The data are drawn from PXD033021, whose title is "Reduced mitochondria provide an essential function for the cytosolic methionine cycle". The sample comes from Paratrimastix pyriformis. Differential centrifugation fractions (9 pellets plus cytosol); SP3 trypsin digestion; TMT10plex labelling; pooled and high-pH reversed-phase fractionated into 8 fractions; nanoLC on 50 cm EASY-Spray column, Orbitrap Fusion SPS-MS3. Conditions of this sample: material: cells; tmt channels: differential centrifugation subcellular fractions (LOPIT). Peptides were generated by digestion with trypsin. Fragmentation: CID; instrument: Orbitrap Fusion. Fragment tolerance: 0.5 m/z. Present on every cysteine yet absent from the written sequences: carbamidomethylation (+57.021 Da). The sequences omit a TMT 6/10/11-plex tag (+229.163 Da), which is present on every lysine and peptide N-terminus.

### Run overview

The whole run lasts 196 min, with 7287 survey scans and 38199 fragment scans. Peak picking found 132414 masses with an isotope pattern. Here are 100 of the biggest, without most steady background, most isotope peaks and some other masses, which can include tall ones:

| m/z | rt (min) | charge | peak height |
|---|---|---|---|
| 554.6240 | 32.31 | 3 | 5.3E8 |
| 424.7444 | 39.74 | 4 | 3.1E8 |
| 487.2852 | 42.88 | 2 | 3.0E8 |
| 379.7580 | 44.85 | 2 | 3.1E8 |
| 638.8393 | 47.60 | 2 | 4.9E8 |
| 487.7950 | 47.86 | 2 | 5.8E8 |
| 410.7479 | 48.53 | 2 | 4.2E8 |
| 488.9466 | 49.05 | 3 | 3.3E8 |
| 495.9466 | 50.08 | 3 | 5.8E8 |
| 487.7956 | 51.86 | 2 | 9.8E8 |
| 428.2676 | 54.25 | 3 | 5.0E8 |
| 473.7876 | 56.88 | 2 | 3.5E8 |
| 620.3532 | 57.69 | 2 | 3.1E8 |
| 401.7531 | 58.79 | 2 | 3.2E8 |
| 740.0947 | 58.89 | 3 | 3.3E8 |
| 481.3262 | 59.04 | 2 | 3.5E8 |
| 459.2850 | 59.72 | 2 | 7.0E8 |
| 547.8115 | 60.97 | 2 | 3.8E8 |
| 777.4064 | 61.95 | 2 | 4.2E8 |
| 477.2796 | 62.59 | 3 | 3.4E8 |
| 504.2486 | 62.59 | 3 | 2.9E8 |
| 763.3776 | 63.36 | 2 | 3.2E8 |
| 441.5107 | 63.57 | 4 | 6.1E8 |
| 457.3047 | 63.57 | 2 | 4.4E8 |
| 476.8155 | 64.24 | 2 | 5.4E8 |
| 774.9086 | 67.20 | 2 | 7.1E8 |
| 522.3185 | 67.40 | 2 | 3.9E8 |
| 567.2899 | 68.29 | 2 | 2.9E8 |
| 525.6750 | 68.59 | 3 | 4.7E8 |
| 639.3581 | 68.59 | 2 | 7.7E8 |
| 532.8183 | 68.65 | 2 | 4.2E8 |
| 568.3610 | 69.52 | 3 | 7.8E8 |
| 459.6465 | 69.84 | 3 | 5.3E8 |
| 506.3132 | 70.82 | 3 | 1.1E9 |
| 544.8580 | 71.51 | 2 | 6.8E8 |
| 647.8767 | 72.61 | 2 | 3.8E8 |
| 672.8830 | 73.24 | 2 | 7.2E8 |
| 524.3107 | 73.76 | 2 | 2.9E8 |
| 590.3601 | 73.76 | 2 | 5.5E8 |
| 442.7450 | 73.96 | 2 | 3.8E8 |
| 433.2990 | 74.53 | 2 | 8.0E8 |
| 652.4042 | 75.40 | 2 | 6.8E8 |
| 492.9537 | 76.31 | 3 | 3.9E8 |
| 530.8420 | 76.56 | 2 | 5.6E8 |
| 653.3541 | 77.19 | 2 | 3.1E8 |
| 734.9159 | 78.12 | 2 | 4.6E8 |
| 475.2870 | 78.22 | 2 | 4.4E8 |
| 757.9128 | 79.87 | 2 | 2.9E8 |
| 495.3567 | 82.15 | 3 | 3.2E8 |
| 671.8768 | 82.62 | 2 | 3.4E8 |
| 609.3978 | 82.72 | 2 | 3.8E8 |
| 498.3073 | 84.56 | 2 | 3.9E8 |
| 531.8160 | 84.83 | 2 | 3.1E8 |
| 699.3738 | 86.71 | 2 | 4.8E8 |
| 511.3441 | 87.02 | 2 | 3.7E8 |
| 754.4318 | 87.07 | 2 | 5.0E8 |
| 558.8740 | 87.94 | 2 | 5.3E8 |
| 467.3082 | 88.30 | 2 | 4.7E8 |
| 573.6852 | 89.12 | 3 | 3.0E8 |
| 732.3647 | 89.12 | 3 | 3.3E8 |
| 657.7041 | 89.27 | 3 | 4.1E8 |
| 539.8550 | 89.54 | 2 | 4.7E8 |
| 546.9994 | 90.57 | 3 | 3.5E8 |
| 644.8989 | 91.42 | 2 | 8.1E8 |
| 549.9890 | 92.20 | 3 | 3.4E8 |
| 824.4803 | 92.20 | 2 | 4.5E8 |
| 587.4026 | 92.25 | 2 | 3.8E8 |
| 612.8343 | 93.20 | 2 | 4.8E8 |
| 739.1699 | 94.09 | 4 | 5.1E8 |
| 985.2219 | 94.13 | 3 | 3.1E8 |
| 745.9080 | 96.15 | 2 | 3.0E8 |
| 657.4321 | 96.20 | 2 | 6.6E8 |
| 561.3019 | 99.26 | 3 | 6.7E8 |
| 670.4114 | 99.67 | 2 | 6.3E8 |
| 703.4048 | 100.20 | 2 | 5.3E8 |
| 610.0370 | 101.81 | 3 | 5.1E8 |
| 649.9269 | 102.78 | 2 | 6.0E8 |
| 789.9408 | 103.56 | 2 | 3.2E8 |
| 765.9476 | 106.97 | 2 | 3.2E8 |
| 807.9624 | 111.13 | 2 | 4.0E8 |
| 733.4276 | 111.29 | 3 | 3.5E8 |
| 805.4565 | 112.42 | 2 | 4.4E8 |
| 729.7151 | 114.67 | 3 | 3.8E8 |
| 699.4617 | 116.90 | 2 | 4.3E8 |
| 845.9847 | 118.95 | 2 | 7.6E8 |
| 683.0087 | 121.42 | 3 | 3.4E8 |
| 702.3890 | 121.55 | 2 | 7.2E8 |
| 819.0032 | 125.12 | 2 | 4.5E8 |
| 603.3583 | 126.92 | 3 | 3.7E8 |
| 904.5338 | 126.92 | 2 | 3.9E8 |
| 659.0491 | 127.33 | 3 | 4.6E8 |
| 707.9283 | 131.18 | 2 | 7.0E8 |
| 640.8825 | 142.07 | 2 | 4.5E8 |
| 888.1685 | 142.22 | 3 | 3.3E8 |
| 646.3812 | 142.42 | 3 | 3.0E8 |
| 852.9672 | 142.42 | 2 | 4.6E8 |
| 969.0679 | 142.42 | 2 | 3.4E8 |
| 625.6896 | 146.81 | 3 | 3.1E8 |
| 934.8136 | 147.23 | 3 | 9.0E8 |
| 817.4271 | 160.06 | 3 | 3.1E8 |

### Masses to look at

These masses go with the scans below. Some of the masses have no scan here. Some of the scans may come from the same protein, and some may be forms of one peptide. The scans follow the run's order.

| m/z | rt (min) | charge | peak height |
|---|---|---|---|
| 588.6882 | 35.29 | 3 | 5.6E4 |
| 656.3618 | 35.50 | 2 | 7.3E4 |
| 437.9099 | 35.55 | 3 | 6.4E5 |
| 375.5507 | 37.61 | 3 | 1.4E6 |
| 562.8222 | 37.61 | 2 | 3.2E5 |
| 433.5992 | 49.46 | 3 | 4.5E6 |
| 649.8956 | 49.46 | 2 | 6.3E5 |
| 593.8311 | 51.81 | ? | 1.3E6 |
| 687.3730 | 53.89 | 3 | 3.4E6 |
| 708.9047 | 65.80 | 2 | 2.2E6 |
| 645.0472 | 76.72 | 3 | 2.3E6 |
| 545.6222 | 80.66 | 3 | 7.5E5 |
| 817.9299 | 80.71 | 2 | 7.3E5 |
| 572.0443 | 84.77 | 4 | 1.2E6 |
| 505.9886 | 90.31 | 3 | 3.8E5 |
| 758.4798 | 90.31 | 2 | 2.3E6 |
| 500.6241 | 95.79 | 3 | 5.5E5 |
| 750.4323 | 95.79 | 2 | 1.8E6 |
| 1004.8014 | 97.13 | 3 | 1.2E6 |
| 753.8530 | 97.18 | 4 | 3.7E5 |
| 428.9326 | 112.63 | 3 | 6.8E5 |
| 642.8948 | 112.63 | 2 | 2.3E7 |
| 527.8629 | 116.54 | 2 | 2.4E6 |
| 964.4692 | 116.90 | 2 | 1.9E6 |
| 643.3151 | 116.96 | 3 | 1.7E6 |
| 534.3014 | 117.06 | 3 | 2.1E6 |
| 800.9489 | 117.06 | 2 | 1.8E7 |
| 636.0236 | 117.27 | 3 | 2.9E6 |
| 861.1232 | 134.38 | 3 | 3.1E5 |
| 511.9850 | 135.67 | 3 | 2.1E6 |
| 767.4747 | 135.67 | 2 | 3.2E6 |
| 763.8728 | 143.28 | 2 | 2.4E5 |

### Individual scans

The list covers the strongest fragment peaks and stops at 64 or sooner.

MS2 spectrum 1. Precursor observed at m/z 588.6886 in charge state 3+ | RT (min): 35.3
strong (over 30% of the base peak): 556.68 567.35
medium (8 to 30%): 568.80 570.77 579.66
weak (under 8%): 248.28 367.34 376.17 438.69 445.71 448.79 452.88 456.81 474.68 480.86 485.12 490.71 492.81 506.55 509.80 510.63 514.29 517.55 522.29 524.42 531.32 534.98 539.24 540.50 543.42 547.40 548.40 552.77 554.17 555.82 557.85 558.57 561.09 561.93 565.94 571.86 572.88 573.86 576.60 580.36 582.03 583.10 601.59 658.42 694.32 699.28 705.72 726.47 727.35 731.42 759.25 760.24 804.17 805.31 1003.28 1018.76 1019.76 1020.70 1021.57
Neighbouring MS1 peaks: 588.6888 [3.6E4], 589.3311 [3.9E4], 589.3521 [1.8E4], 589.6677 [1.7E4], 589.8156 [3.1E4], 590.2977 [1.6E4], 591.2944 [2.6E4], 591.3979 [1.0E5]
Assigned peaks: none
Peptide candidates: unassigned

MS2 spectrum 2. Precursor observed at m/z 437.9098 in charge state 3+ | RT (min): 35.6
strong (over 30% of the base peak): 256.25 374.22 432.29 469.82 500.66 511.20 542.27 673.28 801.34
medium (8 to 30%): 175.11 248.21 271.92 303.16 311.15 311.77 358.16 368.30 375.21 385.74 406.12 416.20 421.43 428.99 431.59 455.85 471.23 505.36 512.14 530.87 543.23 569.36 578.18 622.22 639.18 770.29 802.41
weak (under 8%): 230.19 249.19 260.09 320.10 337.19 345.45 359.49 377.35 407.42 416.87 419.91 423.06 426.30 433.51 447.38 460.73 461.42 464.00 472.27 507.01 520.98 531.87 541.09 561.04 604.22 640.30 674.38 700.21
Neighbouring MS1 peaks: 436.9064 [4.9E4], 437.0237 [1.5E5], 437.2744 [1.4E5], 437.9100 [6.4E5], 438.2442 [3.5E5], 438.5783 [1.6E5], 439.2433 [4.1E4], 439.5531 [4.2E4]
Assigned peaks: 175.11 [y(1)], 303.16 [y(2)], 374.22 [y(3)], 511.20 [y(4)], 256.25 [y(4)^2], 639.18 [y(5)], 320.10 [y(5)^2], 770.29 [y(6)], 385.74 [y(6)^2], 421.43 [y(7)^2], 358.16 [b(1)], 471.23 [b(2)], 542.27 [b(3)], 673.28 [b(4)], 337.19 [b(4)^2], 801.34 [b(5)], 469.82 [b(6)^2], 505.36 [b(7)^2], 569.36 [b(8)^2], 622.22 [y(5)-NH3], 375.21 [y(3) isotope], 472.27 [b(2) isotope], 512.14 [y(4) isotope], 543.23 [b(3) isotope], 640.30 [y(5) isotope], 674.38 [b(4) isotope], 802.41 [b(5) isotope]
Peptide candidates:
1. QLAMQHAQR 99%
From: Uncharacterized protein (PAPYR_10568, A0ABQ8U9W2)

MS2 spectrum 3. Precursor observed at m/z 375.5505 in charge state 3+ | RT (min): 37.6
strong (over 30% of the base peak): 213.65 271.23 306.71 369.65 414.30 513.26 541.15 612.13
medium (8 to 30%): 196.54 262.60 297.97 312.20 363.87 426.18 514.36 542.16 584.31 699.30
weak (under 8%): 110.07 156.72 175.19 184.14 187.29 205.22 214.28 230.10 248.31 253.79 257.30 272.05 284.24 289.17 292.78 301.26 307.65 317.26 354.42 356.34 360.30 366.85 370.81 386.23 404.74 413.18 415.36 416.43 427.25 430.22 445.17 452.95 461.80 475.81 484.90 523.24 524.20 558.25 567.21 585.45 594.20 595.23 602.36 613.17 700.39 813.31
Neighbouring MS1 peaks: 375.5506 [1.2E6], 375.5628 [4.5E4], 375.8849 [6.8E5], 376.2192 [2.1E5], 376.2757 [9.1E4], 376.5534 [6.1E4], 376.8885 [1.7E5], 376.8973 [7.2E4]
Assigned peaks: 175.19 [y(1)], 312.20 [y(2)], 426.18 [y(3)], 213.65 [y(3)^2], 541.15 [y(4)], 271.23 [y(4)^2], 612.13 [y(5)], 306.71 [y(5)^2], 356.34 [y(6)^2], 301.26 [b(1)], 414.30 [b(2)], 513.26 [b(3)], 584.31 [b(4)], 292.78 [b(4)^2], 699.30 [b(5)], 475.81 [b(7)^2], 262.60 [y(4)-NH3^2 or y(4)-H2O^2], 369.65 [p-H2O^3], 415.36 [b(2) isotope], 427.25 [y(3) isotope], 514.36 [b(3) isotope], 542.16 [y(4) isotope], 585.45 [b(4) isotope], 613.17 [y(5) isotope], 700.39 [b(5) isotope]
Peptide candidates:
1. ALVAN(+0.98)NHR 98%
From: Nucleolar protein 1 (PAPYR_1303, A0ABQ8UXL4)

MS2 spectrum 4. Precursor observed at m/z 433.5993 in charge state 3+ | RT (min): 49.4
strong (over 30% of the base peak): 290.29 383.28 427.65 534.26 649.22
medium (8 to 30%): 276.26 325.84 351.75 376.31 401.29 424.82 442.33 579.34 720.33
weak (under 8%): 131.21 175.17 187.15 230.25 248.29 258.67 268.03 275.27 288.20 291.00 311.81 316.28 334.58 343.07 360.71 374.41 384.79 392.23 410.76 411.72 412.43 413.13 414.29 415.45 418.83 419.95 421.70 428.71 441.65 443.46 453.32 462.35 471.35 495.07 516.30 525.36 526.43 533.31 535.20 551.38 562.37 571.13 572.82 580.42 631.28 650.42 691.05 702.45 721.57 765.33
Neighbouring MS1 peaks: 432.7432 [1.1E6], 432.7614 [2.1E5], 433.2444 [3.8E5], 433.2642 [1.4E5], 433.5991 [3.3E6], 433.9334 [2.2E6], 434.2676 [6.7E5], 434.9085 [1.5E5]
Assigned peaks: 376.31 [y(1)], 534.26 [y(3)], 649.22 [y(4)], 720.33 [y(5)], 343.07 [b(1)], 442.33 [b(2)], 579.34 [b(3)], 290.29 [b(3)^2], 325.84 [b(4)^2], 383.28 [b(5)^2], 462.35 [b(7)^2], 351.75 [y(5)-H2O^2], 424.82 [b(6)-H2O^2], 551.38 [a(3)], 427.65 [p-H2O^3], 443.46 [b(2) isotope], 535.20 [y(3) isotope], 580.42 [b(3) isotope]
Peptide candidates:
1. LVHADTGK 99%
From: Stromal cell-derived factor 2 (PAPYR_3825, A0ABQ8UPZ2)

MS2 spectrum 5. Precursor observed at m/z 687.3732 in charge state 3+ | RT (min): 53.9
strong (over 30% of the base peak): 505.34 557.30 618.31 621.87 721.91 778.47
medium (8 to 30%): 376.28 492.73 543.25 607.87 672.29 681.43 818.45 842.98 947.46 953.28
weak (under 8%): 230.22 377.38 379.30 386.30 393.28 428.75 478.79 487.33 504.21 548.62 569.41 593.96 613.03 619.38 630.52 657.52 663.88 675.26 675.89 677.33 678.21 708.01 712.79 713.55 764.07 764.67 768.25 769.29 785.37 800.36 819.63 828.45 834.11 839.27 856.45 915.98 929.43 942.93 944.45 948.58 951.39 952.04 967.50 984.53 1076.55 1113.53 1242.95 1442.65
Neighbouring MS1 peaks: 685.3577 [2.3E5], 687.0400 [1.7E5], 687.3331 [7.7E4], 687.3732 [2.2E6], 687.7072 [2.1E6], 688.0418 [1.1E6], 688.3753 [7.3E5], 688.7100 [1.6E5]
Assigned peaks: 376.28 [y(1)], 505.34 [y(2)], 618.31 [y(3)], 818.45 [y(5)], 947.46 [y(6)], 1076.55 [y(7)], 386.30 [b(1)], 785.37 [b(5)], 393.28 [b(5)^2], 856.45 [b(6)], 428.75 [b(6)^2], 984.53 [b(7)], 492.73 [b(7)^2], 1113.53 [b(8)], 557.30 [b(8)^2], 621.87 [b(9)^2], 1442.65 [b(11)], 721.91 [b(11)^2], 778.47 [b(12)^2], 842.98 [b(13)^2], 672.29 [y(4)-NH3], 800.36 [y(5)-H2O], 929.43 [y(6)-H2O], 967.50 [b(7)-NH3], 677.33 [b(10)-H2O^2], 828.45 [a(6)], 681.43 [p-H2O^3], 377.38 [y(1) isotope], 619.38 [y(3) isotope], 819.63 [y(5) isotope], 948.58 [y(6) isotope]
Peptide candidates:
1. REAAQAQEEEAIEK 99%
From: Nucleolar protein 1 (PAPYR_1303, A0ABQ8UXL4)

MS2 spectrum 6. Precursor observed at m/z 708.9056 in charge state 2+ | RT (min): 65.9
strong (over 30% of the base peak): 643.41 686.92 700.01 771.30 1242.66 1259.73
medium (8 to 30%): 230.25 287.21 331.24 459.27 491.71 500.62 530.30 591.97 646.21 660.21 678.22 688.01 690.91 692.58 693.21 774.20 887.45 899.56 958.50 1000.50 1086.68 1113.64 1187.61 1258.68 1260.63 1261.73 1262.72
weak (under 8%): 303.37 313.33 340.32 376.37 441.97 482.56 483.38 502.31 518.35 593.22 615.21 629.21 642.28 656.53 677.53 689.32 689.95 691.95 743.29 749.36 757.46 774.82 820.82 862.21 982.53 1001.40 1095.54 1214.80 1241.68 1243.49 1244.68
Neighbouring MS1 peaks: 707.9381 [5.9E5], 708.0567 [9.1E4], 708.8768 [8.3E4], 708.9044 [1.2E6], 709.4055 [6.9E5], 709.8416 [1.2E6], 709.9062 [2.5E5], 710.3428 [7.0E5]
Assigned peaks: 518.35 [y(4)], 646.21 [y(5)], 887.45 [y(7)], 958.50 [y(8)], 1086.68 [y(9)], 331.24 [b(1)], 459.27 [b(2)], 530.30 [b(3)], 643.41 [b(4)], 771.30 [b(5)], 899.56 [b(6)], 1000.50 [b(7)], 1113.64 [b(8)], 1242.66 [b(9)], 287.21 [y(2)-NH3], 629.21 [y(5)-NH3], 757.46 [y(6)-NH3], 982.53 [b(7)-H2O], 1095.54 [b(8)-H2O], 502.31 [a(3)], 700.01 [p-H2O^2], 1001.40 [b(7) isotope], 1243.49 [b(9) isotope]
Peptide candidates:
1. TQALQQTIER 99%
From: Uncharacterized protein (PAPYR_10568, A0ABQ8U9W2)

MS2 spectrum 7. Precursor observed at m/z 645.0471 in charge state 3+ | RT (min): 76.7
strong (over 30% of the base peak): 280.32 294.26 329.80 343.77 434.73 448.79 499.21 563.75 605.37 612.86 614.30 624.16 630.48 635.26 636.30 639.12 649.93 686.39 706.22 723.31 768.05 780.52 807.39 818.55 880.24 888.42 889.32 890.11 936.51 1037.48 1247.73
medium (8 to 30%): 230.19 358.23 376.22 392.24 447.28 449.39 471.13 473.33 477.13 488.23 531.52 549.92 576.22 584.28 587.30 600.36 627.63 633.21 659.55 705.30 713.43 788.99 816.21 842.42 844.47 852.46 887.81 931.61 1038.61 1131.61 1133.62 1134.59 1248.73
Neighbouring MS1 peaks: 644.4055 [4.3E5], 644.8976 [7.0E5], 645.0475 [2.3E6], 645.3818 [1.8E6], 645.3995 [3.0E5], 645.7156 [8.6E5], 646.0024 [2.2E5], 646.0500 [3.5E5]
Assigned peaks: 488.23 [y(4)], 635.26 [y(5)], 706.22 [y(6)], 807.39 [y(7)], 936.51 [y(8)], 1037.48 [y(9)], 576.22 [y(10)^2], 1247.73 [y(11)], 624.16 [y(11)^2], 587.30 [b(1)], 294.26 [b(1)^2], 686.39 [b(2)], 343.77 [b(2)^2], 392.24 [b(3)^2], 448.79 [b(4)^2], 563.75 [b(6)^2], 614.30 [b(7)^2], 649.93 [b(8)^2], 723.31 [b(9)^2], 780.52 [b(10)^2], 844.47 [b(11)^2], 880.24 [b(12)^2], 471.13 [y(4)-NH3], 639.12 [p-H2O^3], 1038.61 [y(9) isotope], 1248.73 [y(11) isotope]
Peptide candidates:
1. KVPITETAFNQAR 99%
From: ATP-dependent RNA helicase (PAPYR_10712, A0ABQ8U5D4)

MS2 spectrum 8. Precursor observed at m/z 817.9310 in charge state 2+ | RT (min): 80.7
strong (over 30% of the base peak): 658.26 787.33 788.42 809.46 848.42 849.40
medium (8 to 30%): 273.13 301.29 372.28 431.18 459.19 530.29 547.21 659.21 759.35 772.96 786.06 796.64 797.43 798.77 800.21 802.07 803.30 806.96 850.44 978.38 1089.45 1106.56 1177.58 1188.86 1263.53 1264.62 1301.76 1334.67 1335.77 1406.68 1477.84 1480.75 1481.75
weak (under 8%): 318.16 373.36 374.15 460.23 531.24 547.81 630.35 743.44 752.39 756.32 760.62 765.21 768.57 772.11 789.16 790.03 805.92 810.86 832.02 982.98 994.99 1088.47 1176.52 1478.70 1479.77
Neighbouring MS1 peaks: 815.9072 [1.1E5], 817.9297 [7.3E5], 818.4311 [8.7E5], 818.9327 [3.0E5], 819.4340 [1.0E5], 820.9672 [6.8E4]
Assigned peaks: 547.21 [y(4)], 848.42 [y(7)], 1176.52 [y(10)], 1263.53 [y(11)], 1334.67 [y(12)], 301.29 [b(1)], 372.28 [b(2)], 459.19 [b(3)], 530.29 [b(4)], 658.26 [b(5)], 787.33 [b(6)], 318.16 [y(2)-NH3], 273.13 [a(1)], 630.35 [a(5)], 431.18 [a(3) or y(3)-NH3], 373.36 [b(2) isotope], 659.21 [b(5) isotope], 788.42 [b(6) isotope]
Peptide candidates:
1. AASAQEPGFVICR 99%
From: Nuclear export mediator factor NEMF (PAPYR_11165, A0ABQ8U9C9)

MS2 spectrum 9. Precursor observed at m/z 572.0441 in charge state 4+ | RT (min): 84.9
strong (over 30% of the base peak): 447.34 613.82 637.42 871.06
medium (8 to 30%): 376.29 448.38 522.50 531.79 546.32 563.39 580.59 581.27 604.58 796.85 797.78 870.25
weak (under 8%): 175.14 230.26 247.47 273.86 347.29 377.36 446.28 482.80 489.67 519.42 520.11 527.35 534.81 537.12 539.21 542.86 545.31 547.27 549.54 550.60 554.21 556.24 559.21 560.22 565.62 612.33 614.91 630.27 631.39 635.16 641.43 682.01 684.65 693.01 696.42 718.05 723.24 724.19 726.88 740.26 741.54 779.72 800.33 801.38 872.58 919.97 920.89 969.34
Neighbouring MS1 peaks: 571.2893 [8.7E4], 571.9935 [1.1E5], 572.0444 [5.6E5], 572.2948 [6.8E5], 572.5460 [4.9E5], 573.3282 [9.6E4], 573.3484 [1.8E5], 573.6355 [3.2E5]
Assigned peaks: 376.29 [y(1)], 447.34 [y(2)], 546.32 [y(3)], 273.86 [y(3)^2], 347.29 [y(4)^2], 580.59 [y(8)^2], 796.85 [b(11)^2], 531.79 [b(11)^3], 870.25 [b(12)^2], 919.97 [b(13)^2], 613.82 [b(13)^3], 522.50 [b(2)-H2O], 448.38 [y(2) isotope], 547.27 [y(3) isotope]
Peptide candidates:
1. FYPHTHNM(+15.99)DGFFVAK 99%
From: Nucleolar protein 1 (PAPYR_1303, A0ABQ8UXL4)

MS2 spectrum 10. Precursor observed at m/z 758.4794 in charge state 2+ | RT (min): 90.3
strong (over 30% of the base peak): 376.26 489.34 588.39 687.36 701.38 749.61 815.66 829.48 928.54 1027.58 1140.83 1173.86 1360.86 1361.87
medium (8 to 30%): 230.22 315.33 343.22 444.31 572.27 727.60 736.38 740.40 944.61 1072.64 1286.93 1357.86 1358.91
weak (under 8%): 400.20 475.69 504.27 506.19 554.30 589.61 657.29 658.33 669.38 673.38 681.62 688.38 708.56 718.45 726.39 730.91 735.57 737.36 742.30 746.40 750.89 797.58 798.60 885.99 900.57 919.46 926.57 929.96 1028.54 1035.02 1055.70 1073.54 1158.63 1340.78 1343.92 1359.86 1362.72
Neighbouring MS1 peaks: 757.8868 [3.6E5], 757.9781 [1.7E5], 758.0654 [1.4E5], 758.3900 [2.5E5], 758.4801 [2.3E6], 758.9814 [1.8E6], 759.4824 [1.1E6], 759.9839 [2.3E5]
Assigned peaks: 376.26 [y(1)], 489.34 [y(2)], 588.39 [y(3)], 687.36 [y(4)], 815.66 [y(5)], 944.61 [y(6)], 1072.64 [y(7)], 1173.86 [y(8)], 343.22 [b(1)], 444.31 [b(2)], 572.27 [b(3)], 701.38 [b(4)], 829.48 [b(5)], 928.54 [b(6)], 1027.58 [b(7)], 1140.83 [b(8)], 797.58 [y(5)-H2O], 798.60 [y(5)-NH3], 926.57 [y(6)-H2O], 1055.70 [y(7)-NH3], 554.30 [b(3)-H2O], 315.33 [a(1)], 673.38 [a(4)], 900.57 [a(6)], 749.61 [p-H2O^2], 688.38 [y(4) isotope], 1028.54 [b(7) isotope], 1073.54 [y(7) isotope]
Peptide candidates:
1. LTQEQVVLK 99%
From: Nuclear export mediator factor NEMF (PAPYR_11165, A0ABQ8U9C9)

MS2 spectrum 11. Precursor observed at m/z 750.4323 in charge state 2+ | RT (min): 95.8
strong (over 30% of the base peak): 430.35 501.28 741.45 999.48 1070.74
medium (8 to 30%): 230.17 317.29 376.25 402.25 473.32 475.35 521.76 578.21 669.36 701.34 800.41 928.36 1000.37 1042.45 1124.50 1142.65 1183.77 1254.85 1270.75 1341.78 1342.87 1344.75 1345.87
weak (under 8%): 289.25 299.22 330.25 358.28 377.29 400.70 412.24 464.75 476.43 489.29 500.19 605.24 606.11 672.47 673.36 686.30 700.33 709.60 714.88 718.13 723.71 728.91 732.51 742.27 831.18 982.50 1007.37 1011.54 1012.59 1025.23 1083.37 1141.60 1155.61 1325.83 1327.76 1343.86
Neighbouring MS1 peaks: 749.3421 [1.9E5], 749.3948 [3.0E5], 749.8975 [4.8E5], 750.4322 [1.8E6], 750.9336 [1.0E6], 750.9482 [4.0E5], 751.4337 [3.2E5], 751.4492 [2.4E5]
Assigned peaks: 700.33 [y(6)], 999.48 [y(9)], 500.19 [y(9)^2], 1070.74 [y(10)], 1183.77 [y(11)], 317.29 [b(1)], 430.35 [b(2)], 501.28 [b(3)], 669.36 [b(5)], 800.41 [b(6)], 928.36 [b(7)], 1042.45 [b(8)], 1155.61 [b(9)], 1254.85 [b(10)], 1325.83 [b(11)], 982.50 [y(9)-NH3], 412.24 [b(2)-H2O], 289.25 [a(1)], 402.25 [a(2)], 473.32 [a(3)], 741.45 [p-H2O^2], 1000.37 [y(9) isotope]
Peptide candidates:
1. SIAPAMQNLVAR 99%
From: ATP-dependent RNA helicase (PAPYR_10712, A0ABQ8U5D4)

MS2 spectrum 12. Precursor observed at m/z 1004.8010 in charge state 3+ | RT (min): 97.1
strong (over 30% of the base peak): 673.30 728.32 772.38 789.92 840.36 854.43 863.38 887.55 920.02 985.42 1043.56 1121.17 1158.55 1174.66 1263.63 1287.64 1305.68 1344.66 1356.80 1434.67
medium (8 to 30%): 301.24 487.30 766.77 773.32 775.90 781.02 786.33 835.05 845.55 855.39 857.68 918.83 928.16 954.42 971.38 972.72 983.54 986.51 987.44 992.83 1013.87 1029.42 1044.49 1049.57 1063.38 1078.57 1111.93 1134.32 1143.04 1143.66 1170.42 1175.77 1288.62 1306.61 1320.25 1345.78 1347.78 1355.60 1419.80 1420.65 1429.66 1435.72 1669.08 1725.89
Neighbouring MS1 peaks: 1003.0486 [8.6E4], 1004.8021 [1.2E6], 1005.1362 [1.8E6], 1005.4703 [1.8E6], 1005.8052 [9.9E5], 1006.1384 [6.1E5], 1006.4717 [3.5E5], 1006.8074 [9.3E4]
Assigned peaks: 487.30 [y(4)], 673.30 [y(6)], 772.38 [y(7)], 887.55 [y(8)], 986.51 [y(9)], 1043.56 [y(10)], 1174.66 [y(11)], 1305.68 [y(12)], 1434.67 [y(13)], 786.33 [y(14)^2], 835.05 [y(15)^2], 1725.89 [y(16)], 863.38 [y(16)^2], 928.16 [y(17)^2], 992.83 [y(18)^2], 1078.57 [y(20)^2], 1143.04 [y(21)^2], 1356.80 [y(25)^2], 301.24 [b(1)], 728.32 [b(5)], 1029.42 [b(8)], 1158.55 [b(9)], 1287.64 [b(10)], 1344.66 [b(11)], 789.92 [b(13)^2], 854.43 [b(14)^2], 920.02 [b(15)^2], 985.42 [b(16)^2], 1013.87 [b(17)^2], 1063.38 [b(18)^2], 1121.17 [b(19)^2], 1170.42 [b(20)^2], 1263.63 [b(22)^2], 1320.25 [b(23)^2], 1355.60 [b(24)^2], 1419.80 [b(25)^2], 983.54 [y(18)-H2O^2], 1347.78 [y(25)-H2O^2], 840.36 [b(6)-NH3], 781.02 [b(13)-H2O^2], 845.55 [b(14)-H2O^2], 773.32 [y(7) isotope], 987.44 [y(9) isotope], 1044.49 [y(10) isotope], 1175.77 [y(11) isotope], 1306.61 [y(12) isotope], 1345.78 [b(11) isotope], 1435.72 [y(13) isotope]
Peptide candidates:
1. APQSDEATEEGPHEMMGVDVGELAQR 99%
From: Nucleolar protein 1 (PAPYR_1303, A0ABQ8UXL4)

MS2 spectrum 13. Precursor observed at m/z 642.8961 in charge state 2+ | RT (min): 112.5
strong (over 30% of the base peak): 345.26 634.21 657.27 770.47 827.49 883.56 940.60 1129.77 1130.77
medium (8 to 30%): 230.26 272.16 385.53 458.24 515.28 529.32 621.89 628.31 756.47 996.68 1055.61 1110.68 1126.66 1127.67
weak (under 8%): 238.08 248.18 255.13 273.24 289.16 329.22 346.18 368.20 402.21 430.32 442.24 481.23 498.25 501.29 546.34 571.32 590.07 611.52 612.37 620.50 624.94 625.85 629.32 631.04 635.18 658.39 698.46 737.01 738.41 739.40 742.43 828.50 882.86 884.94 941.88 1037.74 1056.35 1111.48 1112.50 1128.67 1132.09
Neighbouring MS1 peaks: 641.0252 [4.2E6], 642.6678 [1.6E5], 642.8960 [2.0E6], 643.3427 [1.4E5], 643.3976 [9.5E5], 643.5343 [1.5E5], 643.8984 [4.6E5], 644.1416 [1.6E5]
Assigned peaks: 289.16 [y(2)], 402.21 [y(3)], 515.28 [y(4)], 628.31 [y(5)], 756.47 [y(6)], 827.49 [y(7)], 940.60 [y(8)], 345.26 [b(1)], 458.24 [b(2)], 529.32 [b(3)], 657.27 [b(4)], 770.47 [b(5)], 883.56 [b(6)], 996.68 [b(7)], 1110.68 [b(8)], 272.16 [y(2)-NH3], 498.25 [y(4)-NH3], 739.40 [y(6)-NH3], 430.32 [a(2)], 501.29 [a(3)], 742.43 [a(5)], 634.21 [p-H2O^2], 629.32 [y(5) isotope], 658.39 [b(4) isotope], 828.50 [y(7) isotope]
Peptide candidates:
1. DLAQILINR 99%
From: Nucleolar protein 1 (PAPYR_1303, A0ABQ8UXL4)

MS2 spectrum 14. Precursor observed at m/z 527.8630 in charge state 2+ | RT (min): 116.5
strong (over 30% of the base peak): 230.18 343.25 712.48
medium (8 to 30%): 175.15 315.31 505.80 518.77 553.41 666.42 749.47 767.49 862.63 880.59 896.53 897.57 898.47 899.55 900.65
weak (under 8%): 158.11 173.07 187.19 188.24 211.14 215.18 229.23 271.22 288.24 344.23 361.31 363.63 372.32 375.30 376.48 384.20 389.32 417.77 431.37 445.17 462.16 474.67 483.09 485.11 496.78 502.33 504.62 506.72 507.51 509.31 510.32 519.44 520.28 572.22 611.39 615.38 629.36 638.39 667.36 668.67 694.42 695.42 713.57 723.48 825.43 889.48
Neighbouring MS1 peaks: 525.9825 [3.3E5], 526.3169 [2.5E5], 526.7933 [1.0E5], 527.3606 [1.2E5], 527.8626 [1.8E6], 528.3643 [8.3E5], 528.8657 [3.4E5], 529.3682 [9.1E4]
Assigned peaks: 175.15 [y(1)], 502.33 [y(4)], 712.48 [y(6)], 343.25 [b(1)], 553.41 [b(3)], 666.42 [b(4)], 767.49 [b(5)], 880.59 [b(6)], 271.22 [y(2)-NH3], 372.32 [y(3)-NH3], 749.47 [b(5)-H2O], 862.63 [b(6)-H2O], 315.31 [a(1)], 518.77 [p-H2O^2], 667.36 [b(4) isotope], 713.57 [y(6) isotope]
Peptide candidates:
1. LPLLTIR 99%
From: Ubiquitin-fold modifier-conjugating enzyme 1 (PAPYR_6860, A0ABQ8UED4)

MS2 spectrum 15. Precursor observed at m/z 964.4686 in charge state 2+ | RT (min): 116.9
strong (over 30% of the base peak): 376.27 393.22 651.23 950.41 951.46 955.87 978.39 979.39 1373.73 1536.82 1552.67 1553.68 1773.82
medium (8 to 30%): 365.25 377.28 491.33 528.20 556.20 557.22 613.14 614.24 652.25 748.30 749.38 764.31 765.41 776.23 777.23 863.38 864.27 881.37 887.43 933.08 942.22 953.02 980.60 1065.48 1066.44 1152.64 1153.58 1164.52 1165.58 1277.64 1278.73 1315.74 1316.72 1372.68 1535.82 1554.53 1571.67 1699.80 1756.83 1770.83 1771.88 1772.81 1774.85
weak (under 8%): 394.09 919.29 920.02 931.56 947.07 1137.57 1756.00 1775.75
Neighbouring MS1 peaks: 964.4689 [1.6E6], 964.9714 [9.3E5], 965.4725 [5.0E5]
Assigned peaks: 376.27 [y(1)], 491.33 [y(2)], 651.23 [y(3)], 764.31 [y(4)], 950.41 [y(5)], 1065.48 [y(6)], 1152.64 [y(7)], 1315.74 [y(8)], 1372.68 [y(9)], 1535.82 [y(10)], 393.22 [b(1)], 556.20 [b(2)], 613.14 [b(3)], 776.23 [b(4)], 863.38 [b(5)], 978.39 [b(6)], 1164.52 [b(7)], 1277.64 [b(8)], 1552.67 [b(10)], 365.25 [a(1)], 528.20 [a(2)], 748.30 [a(4)], 955.87 [p-H2O^2], 377.28 [y(1) isotope], 394.09 [b(1) isotope], 614.24 [b(3) isotope], 652.25 [y(3) isotope], 765.41 [y(4) isotope], 777.23 [b(4) isotope], 864.27 [b(5) isotope], 1153.58 [y(7) isotope]
Peptide candidates:
1. YYGYSDWLCDK 99%
From: Nucleolar protein 1 (PAPYR_1303, A0ABQ8UXL4)

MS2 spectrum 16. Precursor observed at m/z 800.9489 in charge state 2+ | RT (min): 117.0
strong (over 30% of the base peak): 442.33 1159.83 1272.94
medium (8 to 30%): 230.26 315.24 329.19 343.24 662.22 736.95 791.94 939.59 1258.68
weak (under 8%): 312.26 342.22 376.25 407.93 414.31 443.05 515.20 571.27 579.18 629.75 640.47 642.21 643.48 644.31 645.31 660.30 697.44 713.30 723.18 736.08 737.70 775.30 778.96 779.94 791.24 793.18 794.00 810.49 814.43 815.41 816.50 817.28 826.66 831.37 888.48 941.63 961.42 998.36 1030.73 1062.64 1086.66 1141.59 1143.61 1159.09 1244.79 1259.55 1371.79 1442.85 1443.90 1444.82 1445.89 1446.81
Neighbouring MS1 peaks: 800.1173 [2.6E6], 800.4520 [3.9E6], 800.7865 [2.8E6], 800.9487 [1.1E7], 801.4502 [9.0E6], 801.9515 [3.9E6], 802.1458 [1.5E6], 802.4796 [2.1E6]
Assigned peaks: 329.19 [y(3)], 515.20 [y(5)], 662.22 [y(6)], 791.24 [y(7)], 961.42 [y(9)], 1062.64 [y(10)], 1159.83 [y(11)], 1258.68 [y(12)], 343.24 [b(1)], 442.33 [b(2)], 640.47 [b(4)], 697.44 [b(5)], 939.59 [b(7)], 1086.66 [b(8)], 1272.94 [b(10)], 312.26 [y(3)-NH3], 1141.59 [y(11)-H2O], 315.24 [a(1)], 414.31 [a(2)], 1244.79 [a(10)], 791.94 [p-H2O^2], 1259.55 [y(12) isotope]
Peptide candidates:
1. LVPTGLEFGEPGR 99%
From: Nucleolar protein 1 (PAPYR_1303, A0ABQ8UXL4)

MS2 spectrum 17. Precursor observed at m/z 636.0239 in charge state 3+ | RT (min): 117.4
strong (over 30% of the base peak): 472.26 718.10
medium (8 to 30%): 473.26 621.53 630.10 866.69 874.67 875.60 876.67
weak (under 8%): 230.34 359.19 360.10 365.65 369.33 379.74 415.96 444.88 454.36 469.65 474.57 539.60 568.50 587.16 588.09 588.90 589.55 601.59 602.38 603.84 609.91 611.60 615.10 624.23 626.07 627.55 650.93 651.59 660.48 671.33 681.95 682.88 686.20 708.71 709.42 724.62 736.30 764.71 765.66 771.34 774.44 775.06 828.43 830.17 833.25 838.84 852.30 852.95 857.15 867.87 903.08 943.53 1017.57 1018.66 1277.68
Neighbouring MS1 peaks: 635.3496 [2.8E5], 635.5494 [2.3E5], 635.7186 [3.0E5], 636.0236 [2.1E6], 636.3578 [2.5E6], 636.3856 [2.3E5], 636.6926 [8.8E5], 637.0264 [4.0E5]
Assigned peaks: none
Peptide candidates: not identified

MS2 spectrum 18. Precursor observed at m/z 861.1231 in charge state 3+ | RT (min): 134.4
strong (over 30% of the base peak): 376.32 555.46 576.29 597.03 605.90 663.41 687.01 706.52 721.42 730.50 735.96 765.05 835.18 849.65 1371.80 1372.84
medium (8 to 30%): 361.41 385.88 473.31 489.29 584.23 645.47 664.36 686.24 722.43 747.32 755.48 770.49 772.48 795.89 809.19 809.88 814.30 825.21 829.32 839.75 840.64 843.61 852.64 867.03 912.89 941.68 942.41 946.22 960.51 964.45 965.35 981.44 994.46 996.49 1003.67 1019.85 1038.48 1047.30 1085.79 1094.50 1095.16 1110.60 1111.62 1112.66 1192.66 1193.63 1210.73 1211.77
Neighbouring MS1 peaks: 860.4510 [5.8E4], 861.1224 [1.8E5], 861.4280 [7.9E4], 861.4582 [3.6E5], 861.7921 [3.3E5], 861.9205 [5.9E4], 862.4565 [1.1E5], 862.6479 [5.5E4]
Assigned peaks: 376.32 [y(1)], 489.29 [y(2)], 576.29 [y(3)], 663.41 [y(4)], 849.65 [y(5)], 964.45 [y(6)], 1111.62 [y(7)], 1371.80 [y(9)], 686.24 [y(9)^2], 747.32 [y(16)^3], 584.23 [b(3)], 721.42 [b(4)], 361.41 [b(4)^2], 852.64 [b(5)], 981.44 [b(6)], 555.46 [b(7)^2], 1210.73 [b(8)], 605.90 [b(8)^2], 735.96 [b(10)^2], 809.88 [b(11)^2], 867.03 [b(12)^2], 1003.67 [b(14)^2], 1047.30 [b(15)^2], 1192.66 [b(8)-H2O], 597.03 [b(8)-H2O^2], 994.46 [b(14)-H2O^2], 645.47 [y(4)-H2O or b(9)-H2O^2], 1094.50 [y(7)-NH3 or b(16)-H2O^2], 664.36 [y(4) isotope], 722.43 [b(4) isotope], 965.35 [y(6) isotope], 1112.66 [y(7) isotope], 1193.63 [b(8)-H2O isotope]
Peptide candidates:
1. LLQHMEQTPYFDWSSLK 99%
From: ATP-dependent RNA helicase (PAPYR_10712, A0ABQ8U5D4)

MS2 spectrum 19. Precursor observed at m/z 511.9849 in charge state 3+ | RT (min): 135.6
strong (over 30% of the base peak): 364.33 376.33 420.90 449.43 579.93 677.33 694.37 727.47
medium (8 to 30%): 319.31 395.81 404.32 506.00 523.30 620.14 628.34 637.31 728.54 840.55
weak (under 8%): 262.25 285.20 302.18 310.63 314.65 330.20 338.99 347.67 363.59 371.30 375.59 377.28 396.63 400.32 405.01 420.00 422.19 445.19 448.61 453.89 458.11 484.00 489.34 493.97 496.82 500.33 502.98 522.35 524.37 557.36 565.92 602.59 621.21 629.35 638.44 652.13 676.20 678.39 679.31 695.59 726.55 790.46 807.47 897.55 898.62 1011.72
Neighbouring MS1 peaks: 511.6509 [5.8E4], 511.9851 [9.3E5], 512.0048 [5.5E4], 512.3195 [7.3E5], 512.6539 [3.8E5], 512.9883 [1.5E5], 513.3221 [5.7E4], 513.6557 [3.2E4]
Assigned peaks: 376.33 [y(1)], 523.30 [y(2)], 637.31 [y(3)], 319.31 [y(3)^2], 694.37 [y(4)], 347.67 [y(4)^2], 807.47 [y(5)], 404.32 [y(5)^2], 453.89 [y(6)^2], 489.34 [y(7)^2], 458.11 [b(2)], 557.36 [b(3)], 628.34 [b(4)], 727.47 [b(5)], 364.33 [b(5)^2], 840.55 [b(6)], 420.90 [b(6)^2], 897.55 [b(7)], 449.43 [b(7)^2], 1011.72 [b(8)], 579.93 [b(9)^2], 677.33 [y(4)-NH3], 790.46 [y(5)-NH3], 506.00 [p-H2O^3], 377.28 [y(1) isotope], 524.37 [y(2) isotope], 629.35 [b(4) isotope], 638.44 [y(3) isotope], 678.39 [y(4)-NH3 isotope], 728.54 [b(5) isotope], 898.62 [b(7) isotope]
Peptide candidates:
1. DIVAVLGNFK 99%
From: Nucleolar protein 1 (PAPYR_1303, A0ABQ8UXL4)

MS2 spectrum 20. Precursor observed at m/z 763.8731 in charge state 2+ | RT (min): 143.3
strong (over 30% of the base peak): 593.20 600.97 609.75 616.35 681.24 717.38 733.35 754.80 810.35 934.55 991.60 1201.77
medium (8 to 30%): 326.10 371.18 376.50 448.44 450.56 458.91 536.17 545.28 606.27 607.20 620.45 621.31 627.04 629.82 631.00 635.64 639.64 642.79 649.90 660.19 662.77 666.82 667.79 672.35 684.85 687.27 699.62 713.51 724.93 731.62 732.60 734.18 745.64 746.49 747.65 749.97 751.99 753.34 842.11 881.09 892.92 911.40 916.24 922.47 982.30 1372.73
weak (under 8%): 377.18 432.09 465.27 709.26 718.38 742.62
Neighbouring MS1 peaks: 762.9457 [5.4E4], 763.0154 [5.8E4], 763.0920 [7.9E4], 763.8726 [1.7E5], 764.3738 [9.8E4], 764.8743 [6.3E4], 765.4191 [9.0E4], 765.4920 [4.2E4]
Assigned peaks: 326.10 [y(2)], 536.17 [y(4)], 593.20 [y(5)], 753.34 [y(6)], 810.35 [y(7)], 911.40 [y(8)], 982.30 [y(9)], 432.09 [b(2)], 545.28 [b(3)], 616.35 [b(4)], 717.38 [b(5)], 934.55 [b(7)], 991.60 [b(8)], 1201.77 [b(10)], 754.80 [p-H2O^2], 718.38 [b(5) isotope]
Peptide candidates:
1. AMLATGCGPLCF 99%
From: Histone H3 methyltransferase complex and RNA cleavage factor II complex (PAPYR_3031, A0ABQ8UNM3)

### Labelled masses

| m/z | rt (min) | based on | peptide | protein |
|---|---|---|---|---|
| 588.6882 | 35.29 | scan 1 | unassigned | - |
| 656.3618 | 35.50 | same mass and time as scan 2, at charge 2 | QLAMQHAQR | Uncharacterized protein (A0ABQ8U9W2) |
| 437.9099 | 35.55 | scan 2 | QLAMQHAQR | Uncharacterized protein (A0ABQ8U9W2) |
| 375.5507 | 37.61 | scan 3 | ALVAN(+0.98)NHR | Nucleolar protein 1 (A0ABQ8UXL4) |
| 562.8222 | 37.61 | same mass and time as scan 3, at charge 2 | ALVAN(+0.98)NHR | Nucleolar protein 1 (A0ABQ8UXL4) |
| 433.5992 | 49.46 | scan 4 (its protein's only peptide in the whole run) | LVHADTGK | Stromal cell-derived factor 2 (A0ABQ8UPZ2) (rests on one peptide) |
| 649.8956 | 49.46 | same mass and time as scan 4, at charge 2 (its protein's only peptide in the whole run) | LVHADTGK | Stromal cell-derived factor 2 (A0ABQ8UPZ2) (rests on one peptide) |
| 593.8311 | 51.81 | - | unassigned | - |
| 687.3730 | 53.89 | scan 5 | REAAQAQEEEAIEK | Nucleolar protein 1 (A0ABQ8UXL4) |
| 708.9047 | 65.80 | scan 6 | TQALQQTIER | Uncharacterized protein (A0ABQ8U9W2) |
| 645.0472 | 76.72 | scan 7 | KVPITETAFNQAR | ATP-dependent RNA helicase (A0ABQ8U5D4) |
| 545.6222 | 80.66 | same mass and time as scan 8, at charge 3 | AASAQEPGFVICR | Nuclear export mediator factor NEMF (A0ABQ8U9C9) |
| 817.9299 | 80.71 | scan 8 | AASAQEPGFVICR | Nuclear export mediator factor NEMF (A0ABQ8U9C9) |
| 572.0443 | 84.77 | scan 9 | FYPHTHNM(+15.99)DGFFVAK | Nucleolar protein 1 (A0ABQ8UXL4) |
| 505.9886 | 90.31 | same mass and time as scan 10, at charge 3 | LTQEQVVLK | Nuclear export mediator factor NEMF (A0ABQ8U9C9) |
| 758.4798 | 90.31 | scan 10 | LTQEQVVLK | Nuclear export mediator factor NEMF (A0ABQ8U9C9) |
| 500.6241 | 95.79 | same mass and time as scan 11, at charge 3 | SIAPAMQNLVAR | ATP-dependent RNA helicase (A0ABQ8U5D4) |
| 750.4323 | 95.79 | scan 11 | SIAPAMQNLVAR | ATP-dependent RNA helicase (A0ABQ8U5D4) |
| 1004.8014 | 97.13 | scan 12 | APQSDEATEEGPHEMMGVDVGELAQR | Nucleolar protein 1 (A0ABQ8UXL4) |
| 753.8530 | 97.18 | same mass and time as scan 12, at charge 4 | APQSDEATEEGPHEMMGVDVGELAQR | Nucleolar protein 1 (A0ABQ8UXL4) |
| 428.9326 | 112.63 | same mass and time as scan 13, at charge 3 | DLAQILINR | Nucleolar protein 1 (A0ABQ8UXL4) |
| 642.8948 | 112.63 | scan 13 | DLAQILINR | Nucleolar protein 1 (A0ABQ8UXL4) |
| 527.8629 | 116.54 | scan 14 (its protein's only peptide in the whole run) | LPLLTIR | Ubiquitin-fold modifier-conjugating enzyme 1 (A0ABQ8UED4) (rests on one peptide) |
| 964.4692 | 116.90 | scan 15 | YYGYSDWLCDK | Nucleolar protein 1 (A0ABQ8UXL4) |
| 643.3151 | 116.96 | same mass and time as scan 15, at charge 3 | YYGYSDWLCDK | Nucleolar protein 1 (A0ABQ8UXL4) |
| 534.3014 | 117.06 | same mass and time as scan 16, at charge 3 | LVPTGLEFGEPGR | Nucleolar protein 1 (A0ABQ8UXL4) |
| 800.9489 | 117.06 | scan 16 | LVPTGLEFGEPGR | Nucleolar protein 1 (A0ABQ8UXL4) |
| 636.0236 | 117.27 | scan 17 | unassigned | - |
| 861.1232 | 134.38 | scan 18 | LLQHMEQTPYFDWSSLK | ATP-dependent RNA helicase (A0ABQ8U5D4) |
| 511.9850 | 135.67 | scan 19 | DIVAVLGNFK | Nucleolar protein 1 (A0ABQ8UXL4) |
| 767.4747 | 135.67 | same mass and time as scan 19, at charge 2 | DIVAVLGNFK | Nucleolar protein 1 (A0ABQ8UXL4) |
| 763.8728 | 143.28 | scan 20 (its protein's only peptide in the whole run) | AMLATGCGPLCF | Histone H3 methyltransferase complex and RNA cleavage factor II complex (A0ABQ8UNM3) (rests on one peptide) |

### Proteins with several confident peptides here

- Scans 2 and 6: 2 peptides of Uncharacterized protein (PAPYR_10568, A0ABQ8U9W2). These scans cover residues 436-444 and 453-462 of its 807 residues.
- Scans 3, 5, 9, 12, 13, 15, 16 and 19: 8 peptides of Nucleolar protein 1 (PAPYR_1303, A0ABQ8UXL4). These scans cover residues 66-79, 94-119, 122-131, 154-164, 200-208, 301-308, 464-476 and 494-508 of its 895 residues.
- Scans 7, 11 and 18: 3 peptides of ATP-dependent RNA helicase (PAPYR_10712, A0ABQ8U5D4). These scans cover residues 138-154, 371-383 and 386-397 of its 800 residues.
- Scans 8 and 10: 2 peptides of Nuclear export mediator factor NEMF (PAPYR_11165, A0ABQ8U9C9). These scans cover residues 295-307 and 417-425 of its 1218 residues.